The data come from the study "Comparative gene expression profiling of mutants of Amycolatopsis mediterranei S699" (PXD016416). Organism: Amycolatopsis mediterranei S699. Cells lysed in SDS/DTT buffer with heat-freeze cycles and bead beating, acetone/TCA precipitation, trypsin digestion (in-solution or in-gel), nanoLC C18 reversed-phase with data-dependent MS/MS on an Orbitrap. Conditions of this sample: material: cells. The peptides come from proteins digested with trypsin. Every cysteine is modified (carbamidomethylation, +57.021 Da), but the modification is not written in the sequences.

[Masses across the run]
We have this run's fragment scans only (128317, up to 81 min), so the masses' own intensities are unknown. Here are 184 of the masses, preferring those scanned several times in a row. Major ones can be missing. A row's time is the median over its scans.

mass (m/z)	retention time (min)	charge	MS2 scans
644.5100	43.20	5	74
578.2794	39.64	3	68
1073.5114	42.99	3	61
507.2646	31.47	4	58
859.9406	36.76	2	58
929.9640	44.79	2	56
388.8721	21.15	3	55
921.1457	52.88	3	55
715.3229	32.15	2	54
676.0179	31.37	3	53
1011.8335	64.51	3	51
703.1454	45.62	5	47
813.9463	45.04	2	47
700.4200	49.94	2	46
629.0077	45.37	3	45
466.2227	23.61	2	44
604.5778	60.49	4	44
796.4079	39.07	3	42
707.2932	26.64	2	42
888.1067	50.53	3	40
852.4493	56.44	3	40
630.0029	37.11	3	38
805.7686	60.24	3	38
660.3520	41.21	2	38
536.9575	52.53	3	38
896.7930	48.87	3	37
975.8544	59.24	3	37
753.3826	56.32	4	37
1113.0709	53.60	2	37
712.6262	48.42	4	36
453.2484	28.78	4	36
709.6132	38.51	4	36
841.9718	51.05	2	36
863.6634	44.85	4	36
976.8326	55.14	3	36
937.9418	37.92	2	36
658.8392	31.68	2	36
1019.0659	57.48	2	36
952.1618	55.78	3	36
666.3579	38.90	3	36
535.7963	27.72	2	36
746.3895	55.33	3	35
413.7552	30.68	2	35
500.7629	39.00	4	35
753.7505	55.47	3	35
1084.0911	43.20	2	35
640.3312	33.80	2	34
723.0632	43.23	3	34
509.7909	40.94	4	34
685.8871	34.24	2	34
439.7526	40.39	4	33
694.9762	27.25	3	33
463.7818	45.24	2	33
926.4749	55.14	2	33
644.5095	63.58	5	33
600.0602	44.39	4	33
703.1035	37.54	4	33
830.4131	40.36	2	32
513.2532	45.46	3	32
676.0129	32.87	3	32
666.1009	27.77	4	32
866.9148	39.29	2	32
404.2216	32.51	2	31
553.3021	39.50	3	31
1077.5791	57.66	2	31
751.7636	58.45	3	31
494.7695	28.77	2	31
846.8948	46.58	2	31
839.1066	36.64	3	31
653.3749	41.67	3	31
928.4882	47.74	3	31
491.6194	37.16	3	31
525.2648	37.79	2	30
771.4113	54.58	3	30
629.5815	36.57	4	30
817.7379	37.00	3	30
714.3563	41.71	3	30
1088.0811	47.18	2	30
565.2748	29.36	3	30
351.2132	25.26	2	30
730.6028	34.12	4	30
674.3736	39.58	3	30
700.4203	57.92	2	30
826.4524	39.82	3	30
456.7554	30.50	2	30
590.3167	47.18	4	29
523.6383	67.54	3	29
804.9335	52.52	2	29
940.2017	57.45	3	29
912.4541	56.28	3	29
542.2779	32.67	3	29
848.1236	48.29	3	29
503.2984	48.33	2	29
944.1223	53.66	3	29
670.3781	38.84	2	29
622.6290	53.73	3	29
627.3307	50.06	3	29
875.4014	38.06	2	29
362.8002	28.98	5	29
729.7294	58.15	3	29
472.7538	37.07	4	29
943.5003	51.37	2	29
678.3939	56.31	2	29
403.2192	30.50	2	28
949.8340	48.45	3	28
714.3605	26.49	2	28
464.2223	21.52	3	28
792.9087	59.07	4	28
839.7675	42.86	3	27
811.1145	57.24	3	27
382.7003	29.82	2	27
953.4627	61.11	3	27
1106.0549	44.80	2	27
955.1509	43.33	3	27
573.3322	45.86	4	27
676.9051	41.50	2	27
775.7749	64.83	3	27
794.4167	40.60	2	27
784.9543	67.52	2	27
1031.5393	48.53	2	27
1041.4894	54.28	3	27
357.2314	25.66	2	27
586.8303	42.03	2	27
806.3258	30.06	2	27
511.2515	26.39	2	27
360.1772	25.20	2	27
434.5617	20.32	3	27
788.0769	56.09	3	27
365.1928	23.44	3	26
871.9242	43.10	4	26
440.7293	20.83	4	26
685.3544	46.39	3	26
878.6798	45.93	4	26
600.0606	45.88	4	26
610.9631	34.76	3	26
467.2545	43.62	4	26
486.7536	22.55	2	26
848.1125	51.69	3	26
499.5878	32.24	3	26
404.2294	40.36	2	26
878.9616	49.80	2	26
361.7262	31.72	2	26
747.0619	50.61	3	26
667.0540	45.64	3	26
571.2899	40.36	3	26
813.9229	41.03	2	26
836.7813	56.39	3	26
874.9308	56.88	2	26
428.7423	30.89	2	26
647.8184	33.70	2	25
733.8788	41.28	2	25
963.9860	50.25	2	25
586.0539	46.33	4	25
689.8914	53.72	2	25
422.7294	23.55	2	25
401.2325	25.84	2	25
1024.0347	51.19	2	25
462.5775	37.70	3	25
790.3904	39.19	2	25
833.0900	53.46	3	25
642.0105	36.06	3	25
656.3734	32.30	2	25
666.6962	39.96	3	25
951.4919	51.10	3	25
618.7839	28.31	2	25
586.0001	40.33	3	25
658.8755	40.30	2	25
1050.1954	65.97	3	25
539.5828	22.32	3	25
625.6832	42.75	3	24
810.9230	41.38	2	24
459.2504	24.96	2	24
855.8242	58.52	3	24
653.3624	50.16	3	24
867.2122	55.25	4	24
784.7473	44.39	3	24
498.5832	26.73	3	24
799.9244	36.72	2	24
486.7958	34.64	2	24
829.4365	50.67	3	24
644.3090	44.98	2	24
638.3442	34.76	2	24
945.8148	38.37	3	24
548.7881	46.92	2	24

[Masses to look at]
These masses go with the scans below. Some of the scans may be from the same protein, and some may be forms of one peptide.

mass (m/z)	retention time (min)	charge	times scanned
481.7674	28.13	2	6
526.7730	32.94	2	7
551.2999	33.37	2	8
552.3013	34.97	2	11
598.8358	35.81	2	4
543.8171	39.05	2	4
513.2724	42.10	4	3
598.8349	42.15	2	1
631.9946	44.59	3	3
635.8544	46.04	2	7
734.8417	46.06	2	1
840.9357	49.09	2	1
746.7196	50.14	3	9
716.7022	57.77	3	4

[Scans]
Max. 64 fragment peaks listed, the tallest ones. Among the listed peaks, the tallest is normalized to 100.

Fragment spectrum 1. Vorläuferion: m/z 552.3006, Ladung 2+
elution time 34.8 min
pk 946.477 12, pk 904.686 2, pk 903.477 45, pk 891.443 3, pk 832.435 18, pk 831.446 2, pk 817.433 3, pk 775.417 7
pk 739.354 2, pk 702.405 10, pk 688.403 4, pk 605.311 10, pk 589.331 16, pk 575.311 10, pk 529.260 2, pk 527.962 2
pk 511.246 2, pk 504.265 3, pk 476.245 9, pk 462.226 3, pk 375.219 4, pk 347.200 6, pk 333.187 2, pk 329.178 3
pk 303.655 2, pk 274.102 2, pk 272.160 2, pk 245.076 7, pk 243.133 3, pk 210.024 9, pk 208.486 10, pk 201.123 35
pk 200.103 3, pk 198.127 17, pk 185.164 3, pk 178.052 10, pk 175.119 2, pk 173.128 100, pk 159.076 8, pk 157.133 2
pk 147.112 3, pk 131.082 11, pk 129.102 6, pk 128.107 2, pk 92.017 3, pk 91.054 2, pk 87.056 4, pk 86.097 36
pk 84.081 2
Suggested sequence: SIAGGLTEVEK
Match confidence: almost certain, 99%
Interpreted peaks:
| m/z | ion |
|---|---|
| 147.112 | y1 +K |
| 375.219 | y3 +VE |
| 504.265 | y4 +E |
| 605.311 | y5 +T |
| 775.417 | y7 +GL |
| 832.435 | y8 +G |
| 903.477 | y9 +A |
| 201.123 | b2 +SI |
| 272.160 | b3 +A |
| 329.178 | b4 +G |
| 129.102 | y1-H2O |
| 173.128 | a2 |
| 84.081 | imm(K-NH3) |
| 86.097 | imm(L/I) |

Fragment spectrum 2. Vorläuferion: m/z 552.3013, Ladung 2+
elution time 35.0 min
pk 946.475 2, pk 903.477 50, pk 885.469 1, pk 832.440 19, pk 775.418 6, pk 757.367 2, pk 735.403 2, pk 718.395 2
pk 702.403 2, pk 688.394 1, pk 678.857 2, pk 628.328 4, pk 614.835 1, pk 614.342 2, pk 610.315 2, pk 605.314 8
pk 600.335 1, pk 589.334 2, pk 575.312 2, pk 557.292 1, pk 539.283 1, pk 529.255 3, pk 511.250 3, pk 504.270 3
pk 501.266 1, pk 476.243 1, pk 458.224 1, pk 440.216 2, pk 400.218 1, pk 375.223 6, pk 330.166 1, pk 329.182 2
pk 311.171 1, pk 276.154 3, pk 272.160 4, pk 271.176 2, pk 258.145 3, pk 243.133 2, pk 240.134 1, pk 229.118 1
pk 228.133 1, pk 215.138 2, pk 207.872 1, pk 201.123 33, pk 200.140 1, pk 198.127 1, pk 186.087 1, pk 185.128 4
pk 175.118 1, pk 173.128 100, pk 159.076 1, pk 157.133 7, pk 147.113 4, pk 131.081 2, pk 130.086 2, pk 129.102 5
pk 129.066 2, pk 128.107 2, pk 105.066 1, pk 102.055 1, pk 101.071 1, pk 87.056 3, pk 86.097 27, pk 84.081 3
The same precursor as scan 1 and at about the same time. The peaks in common include scan 1's b4, y1, y3, y4, y5, y7, y8 and y9.
Suggested sequence: SIAGGLTEVEK
Match confidence: almost certain, 99%
Interpreted peaks:
| m/z | ion |
|---|---|
| 147.113 | y1 +K |
| 276.154 | y2 +E |
| 375.223 | y3 +V |
| 504.270 | y4 +E |
| 605.314 | y5 +T |
| 718.395 | y6 +L |
| 775.418 | y7 +G |
| 832.440 | y8 +G |
| 903.477 | y9 +A |
| 201.123 | b2 +SI |
| 272.160 | b3 +A |
| 329.182 | b4 +G |
| 600.335 | b7 +GLT |
| 129.102 | y1-H2O |
| 130.086 | y1-NH3 |
| 258.145 | y2-H2O |
| 885.469 | y9-H2O |
| 311.171 | b4-H2O |
| 173.128 | a2 |
| 101.071 | internal-AG-CO |
| 129.066 | internal-AG |
| 157.133 | internal-IA-CO |
| 185.128 | internal-IA |
| 186.087 | internal-AGG |
| 215.138 | internal-LT |
| 228.133 | internal-GGL |
| 229.118 | internal-EV |
| 330.166 | internal-TEV |
| 84.081 | imm(K-NH3) |
| 86.097 | imm(L/I) |
| 102.055 | imm(E) |

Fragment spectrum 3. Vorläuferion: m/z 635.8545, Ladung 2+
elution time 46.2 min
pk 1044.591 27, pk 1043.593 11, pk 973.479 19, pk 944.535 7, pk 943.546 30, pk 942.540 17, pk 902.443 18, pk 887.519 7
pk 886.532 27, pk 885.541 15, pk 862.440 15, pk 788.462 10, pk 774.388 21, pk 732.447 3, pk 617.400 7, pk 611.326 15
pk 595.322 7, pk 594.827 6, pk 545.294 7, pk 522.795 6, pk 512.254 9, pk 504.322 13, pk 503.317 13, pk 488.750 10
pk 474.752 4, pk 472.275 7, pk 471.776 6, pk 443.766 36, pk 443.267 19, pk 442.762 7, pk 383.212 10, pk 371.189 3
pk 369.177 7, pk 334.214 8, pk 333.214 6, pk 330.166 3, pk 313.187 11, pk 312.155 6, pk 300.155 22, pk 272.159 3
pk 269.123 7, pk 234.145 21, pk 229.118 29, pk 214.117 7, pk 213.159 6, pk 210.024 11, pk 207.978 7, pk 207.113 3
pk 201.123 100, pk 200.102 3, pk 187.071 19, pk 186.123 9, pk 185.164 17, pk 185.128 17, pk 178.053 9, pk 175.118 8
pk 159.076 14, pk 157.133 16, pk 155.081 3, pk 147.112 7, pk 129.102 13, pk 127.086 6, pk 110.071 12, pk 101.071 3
Suggested sequence: no peptide assigned
Several fragments fit a peptide of similar m/z: DALAQYVEHAR, charge 2, m/z 636.82; its peaks: y1 175.118, b2 187.071, b3 300.155, b4 371.189, y3 383.212, y4 512.254, y5 611.326, y6 774.388, y7 902.443, y8 973.479

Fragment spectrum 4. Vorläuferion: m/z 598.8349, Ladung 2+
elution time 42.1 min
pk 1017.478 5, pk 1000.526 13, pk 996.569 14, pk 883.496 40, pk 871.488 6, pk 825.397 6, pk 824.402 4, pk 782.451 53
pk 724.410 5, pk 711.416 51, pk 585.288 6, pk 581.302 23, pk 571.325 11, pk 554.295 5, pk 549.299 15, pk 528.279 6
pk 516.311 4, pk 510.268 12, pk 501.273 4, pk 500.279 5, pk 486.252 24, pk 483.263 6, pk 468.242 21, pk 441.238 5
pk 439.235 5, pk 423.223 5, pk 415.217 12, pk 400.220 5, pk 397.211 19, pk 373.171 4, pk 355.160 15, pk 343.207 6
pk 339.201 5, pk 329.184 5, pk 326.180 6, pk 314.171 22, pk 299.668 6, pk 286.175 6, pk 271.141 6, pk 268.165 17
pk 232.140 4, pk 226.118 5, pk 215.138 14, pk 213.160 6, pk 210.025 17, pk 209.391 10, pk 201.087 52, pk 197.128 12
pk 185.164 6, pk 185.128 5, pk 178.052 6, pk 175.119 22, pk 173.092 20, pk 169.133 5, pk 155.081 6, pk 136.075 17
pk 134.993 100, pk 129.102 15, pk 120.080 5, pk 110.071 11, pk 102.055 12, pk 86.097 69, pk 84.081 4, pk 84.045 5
Suggested sequence: AELTALPASPAR
Match confidence: almost certain, 99%
Interpreted peaks:
| m/z | ion |
|---|---|
| 175.119 | y1 +R |
| 343.207 | y3 +PA |
| 501.273 | y5 +AS |
| 299.668 | y6++ +P |
| 711.416 | y7 +L |
| 782.451 | y8 +A |
| 883.496 | y9 +T |
| 996.569 | y10 +L |
| 201.087 | b2 +AE |
| 314.171 | b3 +L |
| 415.217 | b4 +T |
| 486.252 | b5 +A |
| 326.180 | y3-NH3 |
| 483.263 | y5-H2O |
| 581.302 | y6-NH3 |
| 397.211 | b4-H2O |
| 468.242 | b5-H2O |
| 173.092 | a2 |
| 286.175 | a3 |
| 185.128 | internal-AL |
| 197.128 | internal-LT-H2O |
| 215.138 | internal-LT |
| 84.045 | imm(E-H2O) |
| 86.097 | imm(L/I) |
| 102.055 | imm(E) |

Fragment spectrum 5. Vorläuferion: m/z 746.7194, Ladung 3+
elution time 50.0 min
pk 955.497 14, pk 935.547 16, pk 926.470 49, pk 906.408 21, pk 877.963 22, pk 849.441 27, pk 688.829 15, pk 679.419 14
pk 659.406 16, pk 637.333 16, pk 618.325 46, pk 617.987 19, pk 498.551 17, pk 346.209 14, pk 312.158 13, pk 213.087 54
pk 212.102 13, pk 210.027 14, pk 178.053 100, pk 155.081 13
Suggested sequence: ETVGPGPGDDAVAHYLTVIAQK
Match confidence: highly likely, 90%
Interpreted peaks:
| m/z | ion |
|---|---|
| 346.209 | y3 +AQK |
| 659.406 | y6 +TVI |
| 935.547 | y8 +YL |
| 849.441 | y16++ |
| 877.963 | y17++ +G |
| 926.470 | y18++ +P |
| 213.087 | b2-H2O |
| 312.158 | b3-H2O |
| 155.081 | internal-GP |
| 212.102 | internal-GPG |

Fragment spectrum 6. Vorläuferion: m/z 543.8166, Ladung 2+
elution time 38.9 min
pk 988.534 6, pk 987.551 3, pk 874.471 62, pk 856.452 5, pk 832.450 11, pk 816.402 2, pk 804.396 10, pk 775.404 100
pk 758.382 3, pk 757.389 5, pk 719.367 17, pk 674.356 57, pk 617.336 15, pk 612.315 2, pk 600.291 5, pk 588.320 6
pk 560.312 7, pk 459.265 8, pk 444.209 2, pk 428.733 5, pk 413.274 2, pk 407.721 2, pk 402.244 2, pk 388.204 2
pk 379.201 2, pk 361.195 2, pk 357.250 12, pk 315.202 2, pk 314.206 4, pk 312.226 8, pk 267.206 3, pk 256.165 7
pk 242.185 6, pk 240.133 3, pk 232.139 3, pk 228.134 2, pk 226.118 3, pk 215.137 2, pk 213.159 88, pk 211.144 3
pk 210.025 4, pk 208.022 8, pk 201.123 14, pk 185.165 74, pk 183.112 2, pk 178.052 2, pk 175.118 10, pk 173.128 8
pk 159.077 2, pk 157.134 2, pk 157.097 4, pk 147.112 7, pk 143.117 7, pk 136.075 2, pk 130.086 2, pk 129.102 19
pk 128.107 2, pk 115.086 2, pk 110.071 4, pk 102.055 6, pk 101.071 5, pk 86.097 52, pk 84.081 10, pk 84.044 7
Suggested sequence: VLVTGGTGGIGR
Match confidence: almost certain, 99%
Interpreted peaks:
| m/z | ion |
|---|---|
| 175.118 | y1 +R |
| 232.139 | y2 +G |
| 402.244 | y4 +GI |
| 459.265 | y5 +G |
| 560.312 | y6 +T |
| 617.336 | y7 +G |
| 674.356 | y8 +G |
| 775.404 | y9 +T |
| 388.204 | y9++ |
| 874.471 | y10 +V |
| 987.551 | y11 +L |
| 213.159 | b2 +VL |
| 312.226 | b3 +V |
| 413.274 | b4 +T |
| 757.389 | y9-H2O |
| 758.382 | y9-NH3 |
| 379.201 | y9-H2O++ |
| 856.452 | y10-H2O |
| 428.733 | y10-H2O++ |
| 185.165 | a2 |
| 159.077 | internal-TG |
| 173.128 | internal-VT-CO |
| 183.112 | internal-VT-H2O |
| 201.123 | internal-VT |
| 228.134 | internal-GGI |
| 314.206 | internal-LVT |
| 86.097 | imm(L/I) |
Another precursor seems to contribute: VGVIGTEGTVR, charge 2, m/z 544.31; its peaks: b2 157.097, b3 256.165, y7 719.367, y8 832.450, y10 988.534

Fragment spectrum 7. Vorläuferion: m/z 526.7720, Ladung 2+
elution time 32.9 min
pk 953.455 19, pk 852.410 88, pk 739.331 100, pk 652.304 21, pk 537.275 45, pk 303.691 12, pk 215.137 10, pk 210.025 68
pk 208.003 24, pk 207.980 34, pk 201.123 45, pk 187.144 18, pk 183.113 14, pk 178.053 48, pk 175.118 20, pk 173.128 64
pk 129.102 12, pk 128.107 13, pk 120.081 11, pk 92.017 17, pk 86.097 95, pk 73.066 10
Suggested sequence: VTLSDYAQR
Match confidence: almost certain, 99%
Interpreted peaks:
| m/z | ion |
|---|---|
| 175.118 | y1 +R |
| 537.275 | y4 +YAQ |
| 652.304 | y5 +D |
| 739.331 | y6 +S |
| 852.410 | y7 +L |
| 953.455 | y8 +T |
| 201.123 | b2 +VT |
| 183.113 | b2-H2O |
| 173.128 | a2 |
| 187.144 | internal-TL-CO |
| 215.137 | internal-TL |
| 86.097 | imm(L/I) |

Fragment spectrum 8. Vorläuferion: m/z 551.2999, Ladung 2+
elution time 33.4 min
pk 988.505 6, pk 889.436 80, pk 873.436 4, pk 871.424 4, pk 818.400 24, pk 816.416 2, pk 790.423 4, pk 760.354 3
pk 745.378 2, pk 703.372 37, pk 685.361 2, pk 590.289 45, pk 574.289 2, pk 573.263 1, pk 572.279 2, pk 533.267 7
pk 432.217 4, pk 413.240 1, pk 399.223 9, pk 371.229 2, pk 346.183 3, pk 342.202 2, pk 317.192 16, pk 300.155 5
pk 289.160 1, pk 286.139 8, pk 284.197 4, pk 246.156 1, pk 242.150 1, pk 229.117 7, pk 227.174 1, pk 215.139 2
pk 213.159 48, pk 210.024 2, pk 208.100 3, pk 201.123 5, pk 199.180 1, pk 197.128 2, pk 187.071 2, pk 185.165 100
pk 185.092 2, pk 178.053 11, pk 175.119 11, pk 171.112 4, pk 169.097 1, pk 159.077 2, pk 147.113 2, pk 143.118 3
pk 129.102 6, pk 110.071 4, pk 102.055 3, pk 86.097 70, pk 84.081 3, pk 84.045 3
Suggested sequence: LVADLGTDAAR
Match confidence: almost certain, 99%
Interpreted peaks:
| m/z | ion |
|---|---|
| 175.119 | y1 +R |
| 246.156 | y2 +A |
| 317.192 | y3 +A |
| 432.217 | y4 +D |
| 533.267 | y5 +T |
| 590.289 | y6 +G |
| 703.372 | y7 +L |
| 818.400 | y8 +D |
| 889.436 | y9 +A |
| 988.505 | y10 +V |
| 213.159 | b2 +LV |
| 284.197 | b3 +A |
| 399.223 | b4 +D |
| 572.279 | y6-H2O |
| 573.263 | y6-NH3 |
| 685.361 | y7-H2O |
| 871.424 | y9-H2O |
| 185.165 | a2 |
| 371.229 | a4 |
| 143.118 | internal-VA-CO |
| 159.077 | internal-GT |
| 171.112 | internal-VA |
| 187.071 | internal-AD |
| 201.123 | internal-DL-CO |
| 229.117 | internal-DL |
| 286.139 | internal-VAD |
| 300.155 | internal-ADL |
| 86.097 | imm(L/I) |

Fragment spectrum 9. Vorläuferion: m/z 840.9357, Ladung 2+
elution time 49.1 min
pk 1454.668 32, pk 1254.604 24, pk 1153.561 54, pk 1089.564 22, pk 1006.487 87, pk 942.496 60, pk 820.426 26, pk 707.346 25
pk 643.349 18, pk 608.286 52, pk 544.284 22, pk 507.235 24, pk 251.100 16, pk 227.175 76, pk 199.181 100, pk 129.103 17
Suggested sequence: IIAETFGELVTGQM(ox)R
Match confidence: almost certain, 99%
Interpreted peaks:
| m/z | ion |
|---|---|
| 507.235 | y4 |
| 608.286 | y5 +T |
| 707.346 | y6 +V |
| 820.426 | y7 +L |
| 1006.487 | y9 +GE |
| 1153.561 | y10 +F |
| 1254.604 | y11 +T |
| 1454.668 | y13 +AE |
| 227.175 | b2 +II |
| 544.284 | y5-CH4SO |
| 643.349 | y6-CH4SO |
| 942.496 | y9-CH4SO |
| 1089.564 | y10-CH4SO |
| 199.181 | a2 |

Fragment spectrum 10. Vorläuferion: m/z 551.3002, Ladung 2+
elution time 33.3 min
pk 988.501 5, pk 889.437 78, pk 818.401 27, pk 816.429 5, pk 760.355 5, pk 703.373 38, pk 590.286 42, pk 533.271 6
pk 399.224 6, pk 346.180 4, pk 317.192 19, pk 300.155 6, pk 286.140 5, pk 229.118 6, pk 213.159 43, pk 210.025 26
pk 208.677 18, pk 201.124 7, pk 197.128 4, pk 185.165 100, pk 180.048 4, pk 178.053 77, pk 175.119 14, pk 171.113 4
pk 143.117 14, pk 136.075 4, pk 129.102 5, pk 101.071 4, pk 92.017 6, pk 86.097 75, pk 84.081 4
The same precursor as scan 8 and at about the same time. The peaks in common include scan 8's y1, y3, y5, y6, y7, y8, y9 and y10.
Suggested sequence: LVADLGTDAAR
Match confidence: almost certain, 99%
Interpreted peaks:
| m/z | ion |
|---|---|
| 175.119 | y1 +R |
| 317.192 | y3 +AA |
| 533.271 | y5 +TD |
| 590.286 | y6 +G |
| 703.373 | y7 +L |
| 818.401 | y8 +D |
| 889.437 | y9 +A |
| 988.501 | y10 +V |
| 213.159 | b2 +LV |
| 399.224 | b4 +AD |
| 185.165 | a2 |
| 143.117 | internal-VA-CO |
| 171.113 | internal-VA |
| 201.124 | internal-DL-CO |
| 229.118 | internal-DL |
| 286.140 | internal-VAD |
| 300.155 | internal-ADL |
| 86.097 | imm(L/I) |

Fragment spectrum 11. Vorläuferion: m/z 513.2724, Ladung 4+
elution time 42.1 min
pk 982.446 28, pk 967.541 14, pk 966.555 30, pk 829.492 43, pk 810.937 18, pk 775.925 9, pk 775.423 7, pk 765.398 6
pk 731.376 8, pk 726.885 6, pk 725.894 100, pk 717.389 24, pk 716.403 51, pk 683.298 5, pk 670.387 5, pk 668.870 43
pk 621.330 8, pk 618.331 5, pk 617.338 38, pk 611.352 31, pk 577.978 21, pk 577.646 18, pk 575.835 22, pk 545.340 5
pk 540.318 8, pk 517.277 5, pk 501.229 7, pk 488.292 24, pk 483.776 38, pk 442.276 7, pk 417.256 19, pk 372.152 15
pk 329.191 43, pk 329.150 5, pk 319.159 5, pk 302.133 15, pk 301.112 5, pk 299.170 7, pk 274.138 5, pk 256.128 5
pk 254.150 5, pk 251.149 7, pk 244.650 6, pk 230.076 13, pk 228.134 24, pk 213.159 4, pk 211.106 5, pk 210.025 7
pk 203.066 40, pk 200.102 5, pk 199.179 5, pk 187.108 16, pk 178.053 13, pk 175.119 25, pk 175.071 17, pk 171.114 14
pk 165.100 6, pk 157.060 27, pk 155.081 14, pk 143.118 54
Suggested sequence: SDVQAVNDAALHLVEAGGKR
Match confidence: almost certain, 99%
Interpreted peaks:
| m/z | ion |
|---|---|
| 175.119 | y1 +R |
| 417.256 | y4 +GGK |
| 488.292 | y5 +A |
| 244.650 | y5++ |
| 617.338 | y6 +E |
| 716.403 | y7 +V |
| 829.492 | y8 +L |
| 966.555 | y9 +H |
| 483.776 | y9++ |
| 540.318 | y10++ +L |
| 575.835 | y11++ +A |
| 611.352 | y12++ +A |
| 668.870 | y13++ +D |
| 725.894 | y14++ +N |
| 775.423 | y15++ +V |
| 810.937 | y16++ +A |
| 203.066 | b2 +SD |
| 302.133 | b3 +V |
| 501.229 | b5 +QA |
| 175.071 | a2 |
| 274.138 | a3 |
| 143.118 | internal-AV-CO |
| 171.114 | internal-AV |
| 200.102 | internal-QA |
| 213.159 | internal-LV |
| 228.134 | internal-VQ |
| 230.076 | internal-ND |
| 251.149 | internal-LH |
| 299.170 | internal-VQA |
| 301.112 | internal-NDA |
| 372.152 | internal-NDAA |
| 775.925 | y15++ M+1 |

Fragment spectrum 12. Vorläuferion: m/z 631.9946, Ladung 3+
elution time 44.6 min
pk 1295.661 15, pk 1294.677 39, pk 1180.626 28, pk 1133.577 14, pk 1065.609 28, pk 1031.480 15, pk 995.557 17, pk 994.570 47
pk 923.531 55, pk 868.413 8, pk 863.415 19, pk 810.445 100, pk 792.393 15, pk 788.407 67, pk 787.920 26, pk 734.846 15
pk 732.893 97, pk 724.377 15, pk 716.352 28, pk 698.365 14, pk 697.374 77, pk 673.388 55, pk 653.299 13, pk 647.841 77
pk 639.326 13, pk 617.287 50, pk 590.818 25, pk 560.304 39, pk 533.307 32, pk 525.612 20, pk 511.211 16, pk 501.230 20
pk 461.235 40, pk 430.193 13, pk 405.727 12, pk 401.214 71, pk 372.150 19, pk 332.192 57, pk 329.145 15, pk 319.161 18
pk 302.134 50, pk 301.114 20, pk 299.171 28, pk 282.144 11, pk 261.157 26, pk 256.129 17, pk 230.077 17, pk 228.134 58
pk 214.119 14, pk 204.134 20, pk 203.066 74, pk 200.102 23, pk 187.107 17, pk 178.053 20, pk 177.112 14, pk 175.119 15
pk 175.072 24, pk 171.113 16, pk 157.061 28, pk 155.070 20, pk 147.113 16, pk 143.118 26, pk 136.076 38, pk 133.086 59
Relative to scan 11, the neutral mass is about 156.10 Da lighter. Recurring here: that scan's b2, b3 and b5. Moved by the same mass: scan 11's y4 to 261.157 (y3 here), y5 to 332.192 (y4 here), y6 to 461.235 (y5 here), y7 to 560.304 (y6 here), y8 to 673.388 (y7 here).
Suggested sequence: SDVQAVNDAALHLVEAGGK
Match confidence: almost certain, 99%
Interpreted peaks:
| m/z | ion |
|---|---|
| 147.113 | y1 +K |
| 204.134 | y2 +G |
| 261.157 | y3 +G |
| 332.192 | y4 +A |
| 461.235 | y5 +E |
| 560.304 | y6 +V |
| 673.388 | y7 +L |
| 810.445 | y8 +H |
| 405.727 | y8++ |
| 923.531 | y9 +L |
| 994.570 | y10 +A |
| 1065.609 | y11 +A |
| 533.307 | y11++ |
| 1180.626 | y12 +D |
| 590.818 | y12++ |
| 1294.677 | y13 +N |
| 647.841 | y13++ |
| 697.374 | y14++ +V |
| 732.893 | y15++ +A |
| 203.066 | b2 +SD |
| 302.134 | b3 +V |
| 430.193 | b4 +Q |
| 501.230 | b5 +A |
| 187.107 | y2-NH3 |
| 639.326 | y13-NH3++ |
| 724.377 | y15-NH3++ |
| 787.920 | y16-H2O++ |
| 788.407 | y16-NH3++ |
| 175.072 | a2 |
| 143.118 | internal-AV-CO |
| 171.113 | internal-AV |
| 200.102 | internal-QA |
| 214.119 | internal-VN |
| 228.134 | internal-VQ |
| 230.077 | internal-ND |
| 299.171 | internal-VQA |
| 301.114 | internal-NDA |
| 329.145 | internal-VND |
| 372.150 | internal-NDAA |
Another precursor seems to contribute: FDKGYISGYFVTDPER, charge 3, m/z 631.97; its peaks: y1 175.119, y3 401.214, y5 617.287, y6 716.352, b9 1031.480

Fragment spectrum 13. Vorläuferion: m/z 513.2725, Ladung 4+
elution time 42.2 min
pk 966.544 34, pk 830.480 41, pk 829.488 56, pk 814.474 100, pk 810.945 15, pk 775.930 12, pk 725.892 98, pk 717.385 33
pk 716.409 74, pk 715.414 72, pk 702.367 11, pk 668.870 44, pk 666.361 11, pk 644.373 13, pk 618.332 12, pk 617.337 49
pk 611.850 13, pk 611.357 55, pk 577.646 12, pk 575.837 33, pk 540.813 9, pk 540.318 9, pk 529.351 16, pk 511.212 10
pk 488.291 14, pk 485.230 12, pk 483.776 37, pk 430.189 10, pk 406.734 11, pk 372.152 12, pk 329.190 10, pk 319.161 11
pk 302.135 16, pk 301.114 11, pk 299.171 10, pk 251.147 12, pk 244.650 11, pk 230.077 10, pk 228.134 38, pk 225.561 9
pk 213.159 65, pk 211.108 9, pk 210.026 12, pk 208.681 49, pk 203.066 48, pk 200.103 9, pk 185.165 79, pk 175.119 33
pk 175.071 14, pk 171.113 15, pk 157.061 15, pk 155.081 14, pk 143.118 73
Same precursor as scan 11 and at about the same time. Recurring here: scan 11's y9, y9++, y10++, y11++, y12++, y13++, y14++ and y16++.
Suggested sequence: SDVQAVNDAALHLVEAGGKR
Match confidence: almost certain, 99%
Interpreted peaks:
| m/z | ion |
|---|---|
| 175.119 | y1 +R |
| 488.291 | y5 |
| 244.650 | y5++ |
| 617.337 | y6 +E |
| 716.409 | y7 +V |
| 829.488 | y8 +L |
| 966.544 | y9 +H |
| 483.776 | y9++ |
| 540.318 | y10++ +L |
| 575.837 | y11++ +A |
| 611.357 | y12++ +A |
| 668.870 | y13++ +D |
| 725.892 | y14++ +N |
| 810.945 | y16++ +AV |
| 203.066 | b2 +SD |
| 302.135 | b3 +V |
| 430.189 | b4 +Q |
| 406.734 | y8-NH3++ |
| 175.071 | a2 |
| 143.118 | internal-AV-CO |
| 171.113 | internal-AV |
| 185.165 | internal-LV-CO |
| 200.103 | internal-QA |
| 213.159 | internal-LV |
| 228.134 | internal-VQ |
| 230.077 | internal-ND |
| 299.171 | internal-VQA |
| 301.114 | internal-NDA |
| 372.152 | internal-NDAA |

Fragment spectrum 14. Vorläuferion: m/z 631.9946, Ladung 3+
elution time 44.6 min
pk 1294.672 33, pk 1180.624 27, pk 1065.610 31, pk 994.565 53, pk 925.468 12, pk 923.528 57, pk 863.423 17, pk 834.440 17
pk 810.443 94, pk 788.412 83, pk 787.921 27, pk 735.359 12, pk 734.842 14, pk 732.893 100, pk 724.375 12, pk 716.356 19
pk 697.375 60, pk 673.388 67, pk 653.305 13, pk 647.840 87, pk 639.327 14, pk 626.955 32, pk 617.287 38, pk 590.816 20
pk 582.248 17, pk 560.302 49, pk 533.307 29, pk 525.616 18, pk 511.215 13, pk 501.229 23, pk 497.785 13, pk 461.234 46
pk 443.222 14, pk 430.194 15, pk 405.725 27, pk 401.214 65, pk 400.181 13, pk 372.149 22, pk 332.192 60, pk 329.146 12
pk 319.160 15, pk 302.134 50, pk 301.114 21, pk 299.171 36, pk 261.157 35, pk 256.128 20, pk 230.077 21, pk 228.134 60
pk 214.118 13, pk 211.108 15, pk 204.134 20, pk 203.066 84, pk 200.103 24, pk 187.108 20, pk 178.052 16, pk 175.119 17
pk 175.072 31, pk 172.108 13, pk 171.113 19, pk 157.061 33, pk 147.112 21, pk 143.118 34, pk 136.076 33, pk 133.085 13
The same precursor as scan 12 and at about the same time. Recurring here: scan 12's y11, y11++, y12, y12++, y13, y13++, y14++ and y15++.
Suggested sequence: SDVQAVNDAALHLVEAGGK
Match confidence: almost certain, 99%
Interpreted peaks:
| m/z | ion |
|---|---|
| 147.112 | y1 +K |
| 204.134 | y2 +G |
| 261.157 | y3 +G |
| 332.192 | y4 +A |
| 461.234 | y5 +E |
| 560.302 | y6 +V |
| 673.388 | y7 +L |
| 810.443 | y8 +H |
| 405.725 | y8++ |
| 923.528 | y9 +L |
| 994.565 | y10 +A |
| 497.785 | y10++ |
| 1065.610 | y11 +A |
| 533.307 | y11++ |
| 1180.624 | y12 +D |
| 590.816 | y12++ |
| 1294.672 | y13 +N |
| 647.840 | y13++ |
| 697.375 | y14++ +V |
| 732.893 | y15++ +A |
| 203.066 | b2 +SD |
| 302.134 | b3 +V |
| 430.194 | b4 +Q |
| 501.229 | b5 +A |
| 187.108 | y2-NH3 |
| 443.222 | y5-H2O |
| 639.327 | y13-NH3++ |
| 724.375 | y15-NH3++ |
| 787.921 | y16-H2O++ |
| 788.412 | y16-NH3++ |
| 175.072 | a2 |
| 143.118 | internal-AV-CO |
| 171.113 | internal-AV |
| 172.108 | internal-QA-CO |
| 200.103 | internal-QA |
| 214.118 | internal-VN |
| 228.134 | internal-VQ |
| 230.077 | internal-ND |
| 299.171 | internal-VQA |
| 301.114 | internal-NDA |
| 329.146 | internal-VND |
| 372.149 | internal-NDAA |
| 400.181 | internal-AVND |
Another precursor seems to contribute: FDKGYISGYFVTDPER, charge 3, m/z 631.97; its peaks: y1 175.119, y3 401.214, y5 617.287, y6 716.356, y7 863.423

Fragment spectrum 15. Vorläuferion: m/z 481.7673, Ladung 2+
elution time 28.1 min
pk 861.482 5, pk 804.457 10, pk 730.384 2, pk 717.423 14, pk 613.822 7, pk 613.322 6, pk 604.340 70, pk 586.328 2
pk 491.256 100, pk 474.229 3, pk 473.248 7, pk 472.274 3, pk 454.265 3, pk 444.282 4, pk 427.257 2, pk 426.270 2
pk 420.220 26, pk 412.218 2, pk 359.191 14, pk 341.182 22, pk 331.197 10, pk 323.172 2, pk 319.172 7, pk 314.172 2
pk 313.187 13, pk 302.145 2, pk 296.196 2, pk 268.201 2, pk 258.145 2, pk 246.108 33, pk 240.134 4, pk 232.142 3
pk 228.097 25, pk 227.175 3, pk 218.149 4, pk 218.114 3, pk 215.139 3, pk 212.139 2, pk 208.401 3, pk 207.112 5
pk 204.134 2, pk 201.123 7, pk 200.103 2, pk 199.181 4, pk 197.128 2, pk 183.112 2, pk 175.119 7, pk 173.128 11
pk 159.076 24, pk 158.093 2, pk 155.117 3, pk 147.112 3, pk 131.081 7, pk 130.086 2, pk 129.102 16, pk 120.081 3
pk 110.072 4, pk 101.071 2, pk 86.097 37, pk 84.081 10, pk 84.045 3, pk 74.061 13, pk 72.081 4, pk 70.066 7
Suggested sequence: TGSLIATSGR
Match confidence: almost certain, 99%
Interpreted peaks:
| m/z | ion |
|---|---|
| 175.119 | y1 +R |
| 232.142 | y2 +G |
| 319.172 | y3 +S |
| 420.220 | y4 +T |
| 491.256 | y5 +A |
| 604.340 | y6 +I |
| 717.423 | y7 +L |
| 804.457 | y8 +S |
| 861.482 | y9 +G |
| 159.076 | b2 +TG |
| 246.108 | b3 +S |
| 359.191 | b4 +L |
| 472.274 | b5 +I |
| 158.093 | y1-NH3 |
| 302.145 | y3-NH3 |
| 474.229 | y5-NH3 |
| 586.328 | y6-H2O |
| 228.097 | b3-H2O |
| 341.182 | b4-H2O |
| 454.265 | b5-H2O |
| 74.061 | a1 |
| 131.081 | a2 |
| 218.114 | a3 |
| 331.197 | a4 |
| 444.282 | a5 |
| 473.248 | prec-NH3++ |
| 173.128 | internal-SL-CO |
| 183.112 | internal-SL-H2O |
| 199.181 | internal-LI-CO |
| 201.123 | internal-SL |
| 227.175 | internal-LI |
| 240.134 | internal-GSL-H2O |
| 258.145 | internal-GSL |
| 86.097 | imm(L/I) |

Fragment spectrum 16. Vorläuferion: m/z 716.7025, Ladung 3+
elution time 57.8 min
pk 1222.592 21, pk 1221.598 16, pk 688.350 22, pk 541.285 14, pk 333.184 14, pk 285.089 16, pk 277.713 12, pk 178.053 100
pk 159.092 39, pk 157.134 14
Suggested sequence: WDNTIAILTGDFLFAHASR
Match confidence: about even, 60%
Also possible: none of these - about even, 40%
Interpreted peaks:
| m/z | ion |
|---|---|
| 333.184 | y3 +ASR |
| 541.285 | y5 +AH |
| 688.350 | y6 +F |
| 1221.598 | y11 |
| 159.092 | imm(W) |
| 1222.592 | y11 M+1 |

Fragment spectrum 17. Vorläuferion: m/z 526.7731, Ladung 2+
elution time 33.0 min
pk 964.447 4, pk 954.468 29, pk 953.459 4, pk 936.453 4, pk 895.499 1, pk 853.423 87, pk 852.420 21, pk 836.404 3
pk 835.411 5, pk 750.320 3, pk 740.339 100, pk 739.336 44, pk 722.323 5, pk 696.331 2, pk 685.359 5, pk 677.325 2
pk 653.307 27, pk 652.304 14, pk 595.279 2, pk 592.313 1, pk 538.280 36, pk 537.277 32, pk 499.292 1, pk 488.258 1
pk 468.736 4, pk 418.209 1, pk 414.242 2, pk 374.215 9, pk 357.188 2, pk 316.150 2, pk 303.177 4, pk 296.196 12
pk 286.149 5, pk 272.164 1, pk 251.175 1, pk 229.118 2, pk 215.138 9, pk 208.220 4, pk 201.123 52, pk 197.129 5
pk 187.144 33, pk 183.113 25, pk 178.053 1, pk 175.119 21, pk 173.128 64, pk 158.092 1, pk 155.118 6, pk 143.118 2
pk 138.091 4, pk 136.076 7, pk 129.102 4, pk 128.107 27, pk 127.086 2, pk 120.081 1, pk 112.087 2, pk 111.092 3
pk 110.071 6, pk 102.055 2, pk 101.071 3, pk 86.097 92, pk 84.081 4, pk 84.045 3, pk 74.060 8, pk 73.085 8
Same precursor as scan 7 and at about the same time. The peaks in common include scan 7's b2, y1, y4, y5, y6, y7 and y8.
Suggested sequence: VTLSDYAQR
Match confidence: almost certain, 99%
Interpreted peaks:
| m/z | ion |
|---|---|
| 175.119 | y1 +R |
| 303.177 | y2 +Q |
| 374.215 | y3 +A |
| 537.277 | y4 +Y |
| 652.304 | y5 +D |
| 739.336 | y6 +S |
| 852.420 | y7 +L |
| 953.459 | y8 +T |
| 201.123 | b2 +VT |
| 158.092 | y1-NH3 |
| 286.149 | y2-NH3 |
| 357.188 | y3-NH3 |
| 183.113 | b2-H2O |
| 296.196 | b3-H2O |
| 173.128 | a2 |
| 187.144 | internal-TL-CO |
| 197.129 | internal-TL-H2O |
| 215.138 | internal-TL |
| 316.150 | internal-LSD |
| 74.060 | imm(T) |
| 84.045 | imm(Q-NH3) |
| 86.097 | imm(L/I) |
| 101.071 | imm(Q) |
| 112.087 | imm(R-NH3) |
| 136.076 | imm(Y) |

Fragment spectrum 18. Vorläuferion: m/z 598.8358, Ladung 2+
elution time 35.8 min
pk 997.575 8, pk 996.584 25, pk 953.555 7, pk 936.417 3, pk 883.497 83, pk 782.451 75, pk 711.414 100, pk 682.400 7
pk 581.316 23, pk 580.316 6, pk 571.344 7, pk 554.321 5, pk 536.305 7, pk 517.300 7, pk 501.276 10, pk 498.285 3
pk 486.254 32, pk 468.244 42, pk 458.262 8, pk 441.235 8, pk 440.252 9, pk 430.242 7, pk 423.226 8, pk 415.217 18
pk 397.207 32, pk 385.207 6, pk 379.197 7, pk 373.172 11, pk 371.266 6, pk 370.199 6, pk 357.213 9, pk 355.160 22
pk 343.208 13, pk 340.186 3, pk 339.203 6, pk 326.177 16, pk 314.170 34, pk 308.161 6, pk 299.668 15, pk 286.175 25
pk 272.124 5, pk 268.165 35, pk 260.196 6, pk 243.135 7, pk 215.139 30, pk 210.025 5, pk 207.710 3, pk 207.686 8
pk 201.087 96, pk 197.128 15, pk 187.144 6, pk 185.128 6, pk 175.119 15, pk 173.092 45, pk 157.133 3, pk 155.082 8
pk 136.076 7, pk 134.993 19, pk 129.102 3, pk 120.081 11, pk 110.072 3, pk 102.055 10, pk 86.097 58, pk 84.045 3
The same precursor as scan 4, but 6 min earlier. The peaks in common include scan 4's y1, y3, y5, y6++, y7, y8, y9 and y10.
Suggested sequence: AELTALPASPAR
Match confidence: almost certain, 99%
Interpreted peaks:
| m/z | ion |
|---|---|
| 175.119 | y1 +R |
| 343.208 | y3 +PA |
| 430.242 | y4 +S |
| 501.276 | y5 +A |
| 299.668 | y6++ +P |
| 711.414 | y7 +L |
| 782.451 | y8 +A |
| 883.497 | y9 +T |
| 996.584 | y10 +L |
| 201.087 | b2 +AE |
| 314.170 | b3 +L |
| 415.217 | b4 +T |
| 486.254 | b5 +A |
| 580.316 | y6-H2O |
| 397.207 | b4-H2O |
| 468.244 | b5-H2O |
| 173.092 | a2 |
| 286.175 | a3 |
| 458.262 | a5 |
| 157.133 | internal-AL-CO |
| 185.128 | internal-AL |
| 187.144 | internal-LT-CO |
| 197.128 | internal-LT-H2O |
| 215.139 | internal-LT |
| 243.135 | internal-EL |
| 84.045 | imm(E-H2O) |
| 86.097 | imm(L/I) |
| 102.055 | imm(E) |

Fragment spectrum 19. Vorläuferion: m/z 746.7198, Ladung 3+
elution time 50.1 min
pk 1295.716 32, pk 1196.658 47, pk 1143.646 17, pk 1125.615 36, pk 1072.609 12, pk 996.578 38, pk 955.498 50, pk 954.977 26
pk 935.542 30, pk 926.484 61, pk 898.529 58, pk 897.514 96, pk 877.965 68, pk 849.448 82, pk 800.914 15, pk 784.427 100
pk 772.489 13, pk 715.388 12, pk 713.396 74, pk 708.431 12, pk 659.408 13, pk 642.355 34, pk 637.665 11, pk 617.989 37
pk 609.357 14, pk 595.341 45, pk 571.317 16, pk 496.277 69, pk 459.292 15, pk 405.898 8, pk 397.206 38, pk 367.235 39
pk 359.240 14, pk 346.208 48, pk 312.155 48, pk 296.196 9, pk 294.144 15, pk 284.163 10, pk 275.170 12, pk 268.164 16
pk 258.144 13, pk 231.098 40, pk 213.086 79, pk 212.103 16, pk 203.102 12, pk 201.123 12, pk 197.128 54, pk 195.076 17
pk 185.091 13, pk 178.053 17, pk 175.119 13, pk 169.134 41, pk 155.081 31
Same precursor as scan 5 and at about the same time. Recurring here: that scan's y3, y6, y8, y16++, y17++ and y18++.
Suggested sequence: ETVGPGPGDDAVAHYLTVIAQK
Match confidence: almost certain, 99%
Interpreted peaks:
| m/z | ion |
|---|---|
| 275.170 | y2 +QK |
| 346.208 | y3 +A |
| 459.292 | y4 +I |
| 659.408 | y6 +TV |
| 772.489 | y7 +L |
| 935.542 | y8 +Y |
| 1072.609 | y9 +H |
| 1143.646 | y10 +A |
| 800.914 | y15++ |
| 849.448 | y16++ +P |
| 877.965 | y17++ +G |
| 926.484 | y18++ +P |
| 954.977 | y19++ +G |
| 231.098 | b2 +ET |
| 258.144 | y2-NH3 |
| 213.086 | b2-H2O |
| 312.155 | b3-H2O |
| 203.102 | a2 |
| 212.103 | internal-GPG |

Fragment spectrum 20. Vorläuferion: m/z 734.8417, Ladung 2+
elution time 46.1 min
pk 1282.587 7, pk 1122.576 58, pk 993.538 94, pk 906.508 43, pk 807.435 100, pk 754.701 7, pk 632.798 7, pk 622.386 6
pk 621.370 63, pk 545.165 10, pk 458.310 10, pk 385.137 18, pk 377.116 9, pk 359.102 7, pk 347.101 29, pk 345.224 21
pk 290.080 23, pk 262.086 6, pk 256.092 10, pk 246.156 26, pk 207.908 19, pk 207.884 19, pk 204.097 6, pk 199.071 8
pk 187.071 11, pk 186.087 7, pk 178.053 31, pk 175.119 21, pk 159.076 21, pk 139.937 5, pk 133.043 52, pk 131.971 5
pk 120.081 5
Suggested sequence: DACESVADYLVAR
Match confidence: almost certain, 99%
Interpreted peaks:
| m/z | ion |
|---|---|
| 175.119 | y1 +R |
| 246.156 | y2 +A |
| 345.224 | y3 +V |
| 458.310 | y4 +L |
| 621.370 | y5 +Y |
| 807.435 | y7 +AD |
| 906.508 | y8 +V |
| 993.538 | y9 +S |
| 1122.576 | y10 +E |
| 187.071 | b2 +DA |
| 347.101 | b3 +C |
| 632.798 | y11-H2O++ |
| 545.165 | b5-H2O |
| 159.076 | a2 |
| 262.086 | internal-CE-CO |
| 290.080 | internal-CE |
| 133.043 | imm(C(cam)) |

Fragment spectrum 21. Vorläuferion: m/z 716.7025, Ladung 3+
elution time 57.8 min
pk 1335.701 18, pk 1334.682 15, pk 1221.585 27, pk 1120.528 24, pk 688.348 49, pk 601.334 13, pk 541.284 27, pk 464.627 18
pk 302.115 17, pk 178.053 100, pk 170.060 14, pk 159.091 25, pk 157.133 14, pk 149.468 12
Suggested sequence: WDNTIAILTGDFLFAHASR
Match confidence: highly likely, 90%
Interpreted peaks:
| m/z | ion |
|---|---|
| 541.284 | y5 |
| 688.348 | y6 +F |
| 1221.585 | y11 |
| 1334.682 | y12 +L |
| 302.115 | b2 +WD |
| 159.091 | imm(W) |

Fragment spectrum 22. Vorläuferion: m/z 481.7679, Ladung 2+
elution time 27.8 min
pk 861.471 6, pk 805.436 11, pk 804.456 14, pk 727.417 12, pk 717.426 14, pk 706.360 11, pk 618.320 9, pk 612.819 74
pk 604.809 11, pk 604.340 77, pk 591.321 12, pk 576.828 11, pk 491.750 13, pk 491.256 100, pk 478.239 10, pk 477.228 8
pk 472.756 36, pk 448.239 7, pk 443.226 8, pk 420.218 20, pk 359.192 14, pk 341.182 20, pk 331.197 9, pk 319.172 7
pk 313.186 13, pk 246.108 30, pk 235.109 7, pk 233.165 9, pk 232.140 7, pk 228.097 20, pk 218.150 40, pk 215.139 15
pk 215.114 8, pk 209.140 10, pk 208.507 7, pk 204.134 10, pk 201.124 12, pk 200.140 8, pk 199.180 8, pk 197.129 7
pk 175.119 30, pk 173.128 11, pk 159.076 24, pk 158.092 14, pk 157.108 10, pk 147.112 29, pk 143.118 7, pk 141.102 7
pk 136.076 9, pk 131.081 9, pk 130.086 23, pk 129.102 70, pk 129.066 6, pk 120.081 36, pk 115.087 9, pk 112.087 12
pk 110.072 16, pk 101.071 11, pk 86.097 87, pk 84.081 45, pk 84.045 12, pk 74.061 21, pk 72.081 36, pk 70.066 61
Same precursor as scan 15 and at about the same time. The peaks in common include that scan's y2, y3, y4, y5, y6, y7, y8 and y9.
Suggested sequence: TGSLIATSGR
Match confidence: almost certain, 99%
Interpreted peaks:
| m/z | ion |
|---|---|
| 175.119 | y1 +R |
| 232.140 | y2 +G |
| 319.172 | y3 +S |
| 420.218 | y4 +T |
| 491.256 | y5 +A |
| 604.340 | y6 +I |
| 717.426 | y7 +L |
| 804.456 | y8 +S |
| 861.471 | y9 +G |
| 159.076 | b2 +TG |
| 246.108 | b3 +S |
| 359.192 | b4 +L |
| 157.108 | y1-H2O |
| 158.092 | y1-NH3 |
| 215.114 | y2-NH3 |
| 228.097 | b3-H2O |
| 341.182 | b4-H2O |
| 74.061 | a1 |
| 131.081 | a2 |
| 331.197 | a4 |
| 472.756 | prec-H2O++ |
| 173.128 | internal-SL-CO |
| 201.124 | internal-SL |
| 86.097 | imm(L/I) |
| 112.087 | imm(R-NH3) |

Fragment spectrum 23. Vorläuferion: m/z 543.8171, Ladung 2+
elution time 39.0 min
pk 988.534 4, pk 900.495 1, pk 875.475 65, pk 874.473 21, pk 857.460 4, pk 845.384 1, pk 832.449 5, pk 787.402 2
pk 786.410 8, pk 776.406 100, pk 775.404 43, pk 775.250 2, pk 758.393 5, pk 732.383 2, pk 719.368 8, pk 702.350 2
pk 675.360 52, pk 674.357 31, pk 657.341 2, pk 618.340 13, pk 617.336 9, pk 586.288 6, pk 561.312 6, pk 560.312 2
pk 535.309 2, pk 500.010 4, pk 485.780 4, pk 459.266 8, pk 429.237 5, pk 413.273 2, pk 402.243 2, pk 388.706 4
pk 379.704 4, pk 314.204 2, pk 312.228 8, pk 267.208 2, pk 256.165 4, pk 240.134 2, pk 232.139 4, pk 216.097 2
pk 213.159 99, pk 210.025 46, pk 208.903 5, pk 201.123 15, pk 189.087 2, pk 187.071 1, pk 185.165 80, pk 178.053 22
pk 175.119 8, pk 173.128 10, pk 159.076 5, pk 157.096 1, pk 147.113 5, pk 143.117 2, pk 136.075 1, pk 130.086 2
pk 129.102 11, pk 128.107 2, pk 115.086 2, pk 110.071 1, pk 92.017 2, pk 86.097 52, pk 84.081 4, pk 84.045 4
Same precursor as scan 6 and at about the same time. Shared peaks include scan 6's y2, y4, y5, y6, y7, y8, y9 and y10.
Suggested sequence: VLVTGGTGGIGR
Match confidence: almost certain, 99%
Interpreted peaks:
| m/z | ion |
|---|---|
| 175.119 | y1 +R |
| 232.139 | y2 +G |
| 402.243 | y4 +GI |
| 459.266 | y5 +G |
| 560.312 | y6 +T |
| 617.336 | y7 +G |
| 674.357 | y8 +G |
| 775.404 | y9 +T |
| 874.473 | y10 +V |
| 213.159 | b2 +VL |
| 312.228 | b3 +V |
| 413.273 | b4 +T |
| 185.165 | a2 |
| 159.076 | internal-TG |
| 173.128 | internal-VT-CO |
| 201.123 | internal-VT |
| 216.097 | internal-TGG |
| 314.204 | internal-LVT |
| 86.097 | imm(L/I) |
Another precursor seems to contribute: VGVIGTEGTVR, charge 2, m/z 544.31; its peaks: b2 157.096, b3 256.165, y7 719.368, y8 832.449, y10 988.534

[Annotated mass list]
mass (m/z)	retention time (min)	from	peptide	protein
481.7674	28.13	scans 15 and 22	TGSLIATSGR	Trans-hexaprenyltranstransferase (A0A9R0U5Z7)
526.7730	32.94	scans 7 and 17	VTLSDYAQR	Trans-hexaprenyltranstransferase (A0A9R0U5Z7)
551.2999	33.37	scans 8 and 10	LVADLGTDAAR	Trans-hexaprenyltranstransferase (A0A9R0U5Z7)
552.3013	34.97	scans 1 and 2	SIAGGLTEVEK	Trans-hexaprenyltranstransferase (A0A9R0U5Z7)
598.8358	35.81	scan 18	AELTALPASPAR	Trans-hexaprenyltranstransferase (A0A9R0U5Z7)
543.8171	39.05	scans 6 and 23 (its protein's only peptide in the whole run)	VLVTGGTGGIGR	Short-chain dehydrogenase/reductase SDR (A0A9R0P0F1) (rests on one peptide)
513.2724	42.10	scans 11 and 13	SDVQAVNDAALHLVEAGGKR	Trans-hexaprenyltranstransferase (A0A9R0U5Z7)
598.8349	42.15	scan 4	AELTALPASPAR	Trans-hexaprenyltranstransferase (A0A9R0U5Z7)
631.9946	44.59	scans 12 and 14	SDVQAVNDAALHLVEAGGK	Trans-hexaprenyltranstransferase (A0A9R0U5Z7)
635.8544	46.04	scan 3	unknown	-
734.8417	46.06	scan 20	DACESVADYLVAR	Trans-hexaprenyltranstransferase (A0A9R0U5Z7)
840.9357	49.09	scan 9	IIAETFGELVTGQM(ox)R	Trans-hexaprenyltranstransferase (A0A9R0U5Z7)
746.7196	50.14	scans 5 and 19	ETVGPGPGDDAVAHYLTVIAQK	Trans-hexaprenyltranstransferase (A0A9R0U5Z7)
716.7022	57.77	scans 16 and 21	WDNTIAILTGDFLFAHASR	Trans-hexaprenyltranstransferase (A0A9R0U5Z7)

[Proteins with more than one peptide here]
- Scans 1, 2, 4, 5, 7, 8, 9, 10, 11, 12, 13, 14, 15, 17, 18, 19, 20, 21 and 22: 11 peptides of Trans-hexaprenyltranstransferase (RAM_02755, A0A9R0U5Z7). These scans cover residues 38-48, 56-75, 132-208, 313-321 and 324-348 of its 350 residues. Scan 16 may belong here too.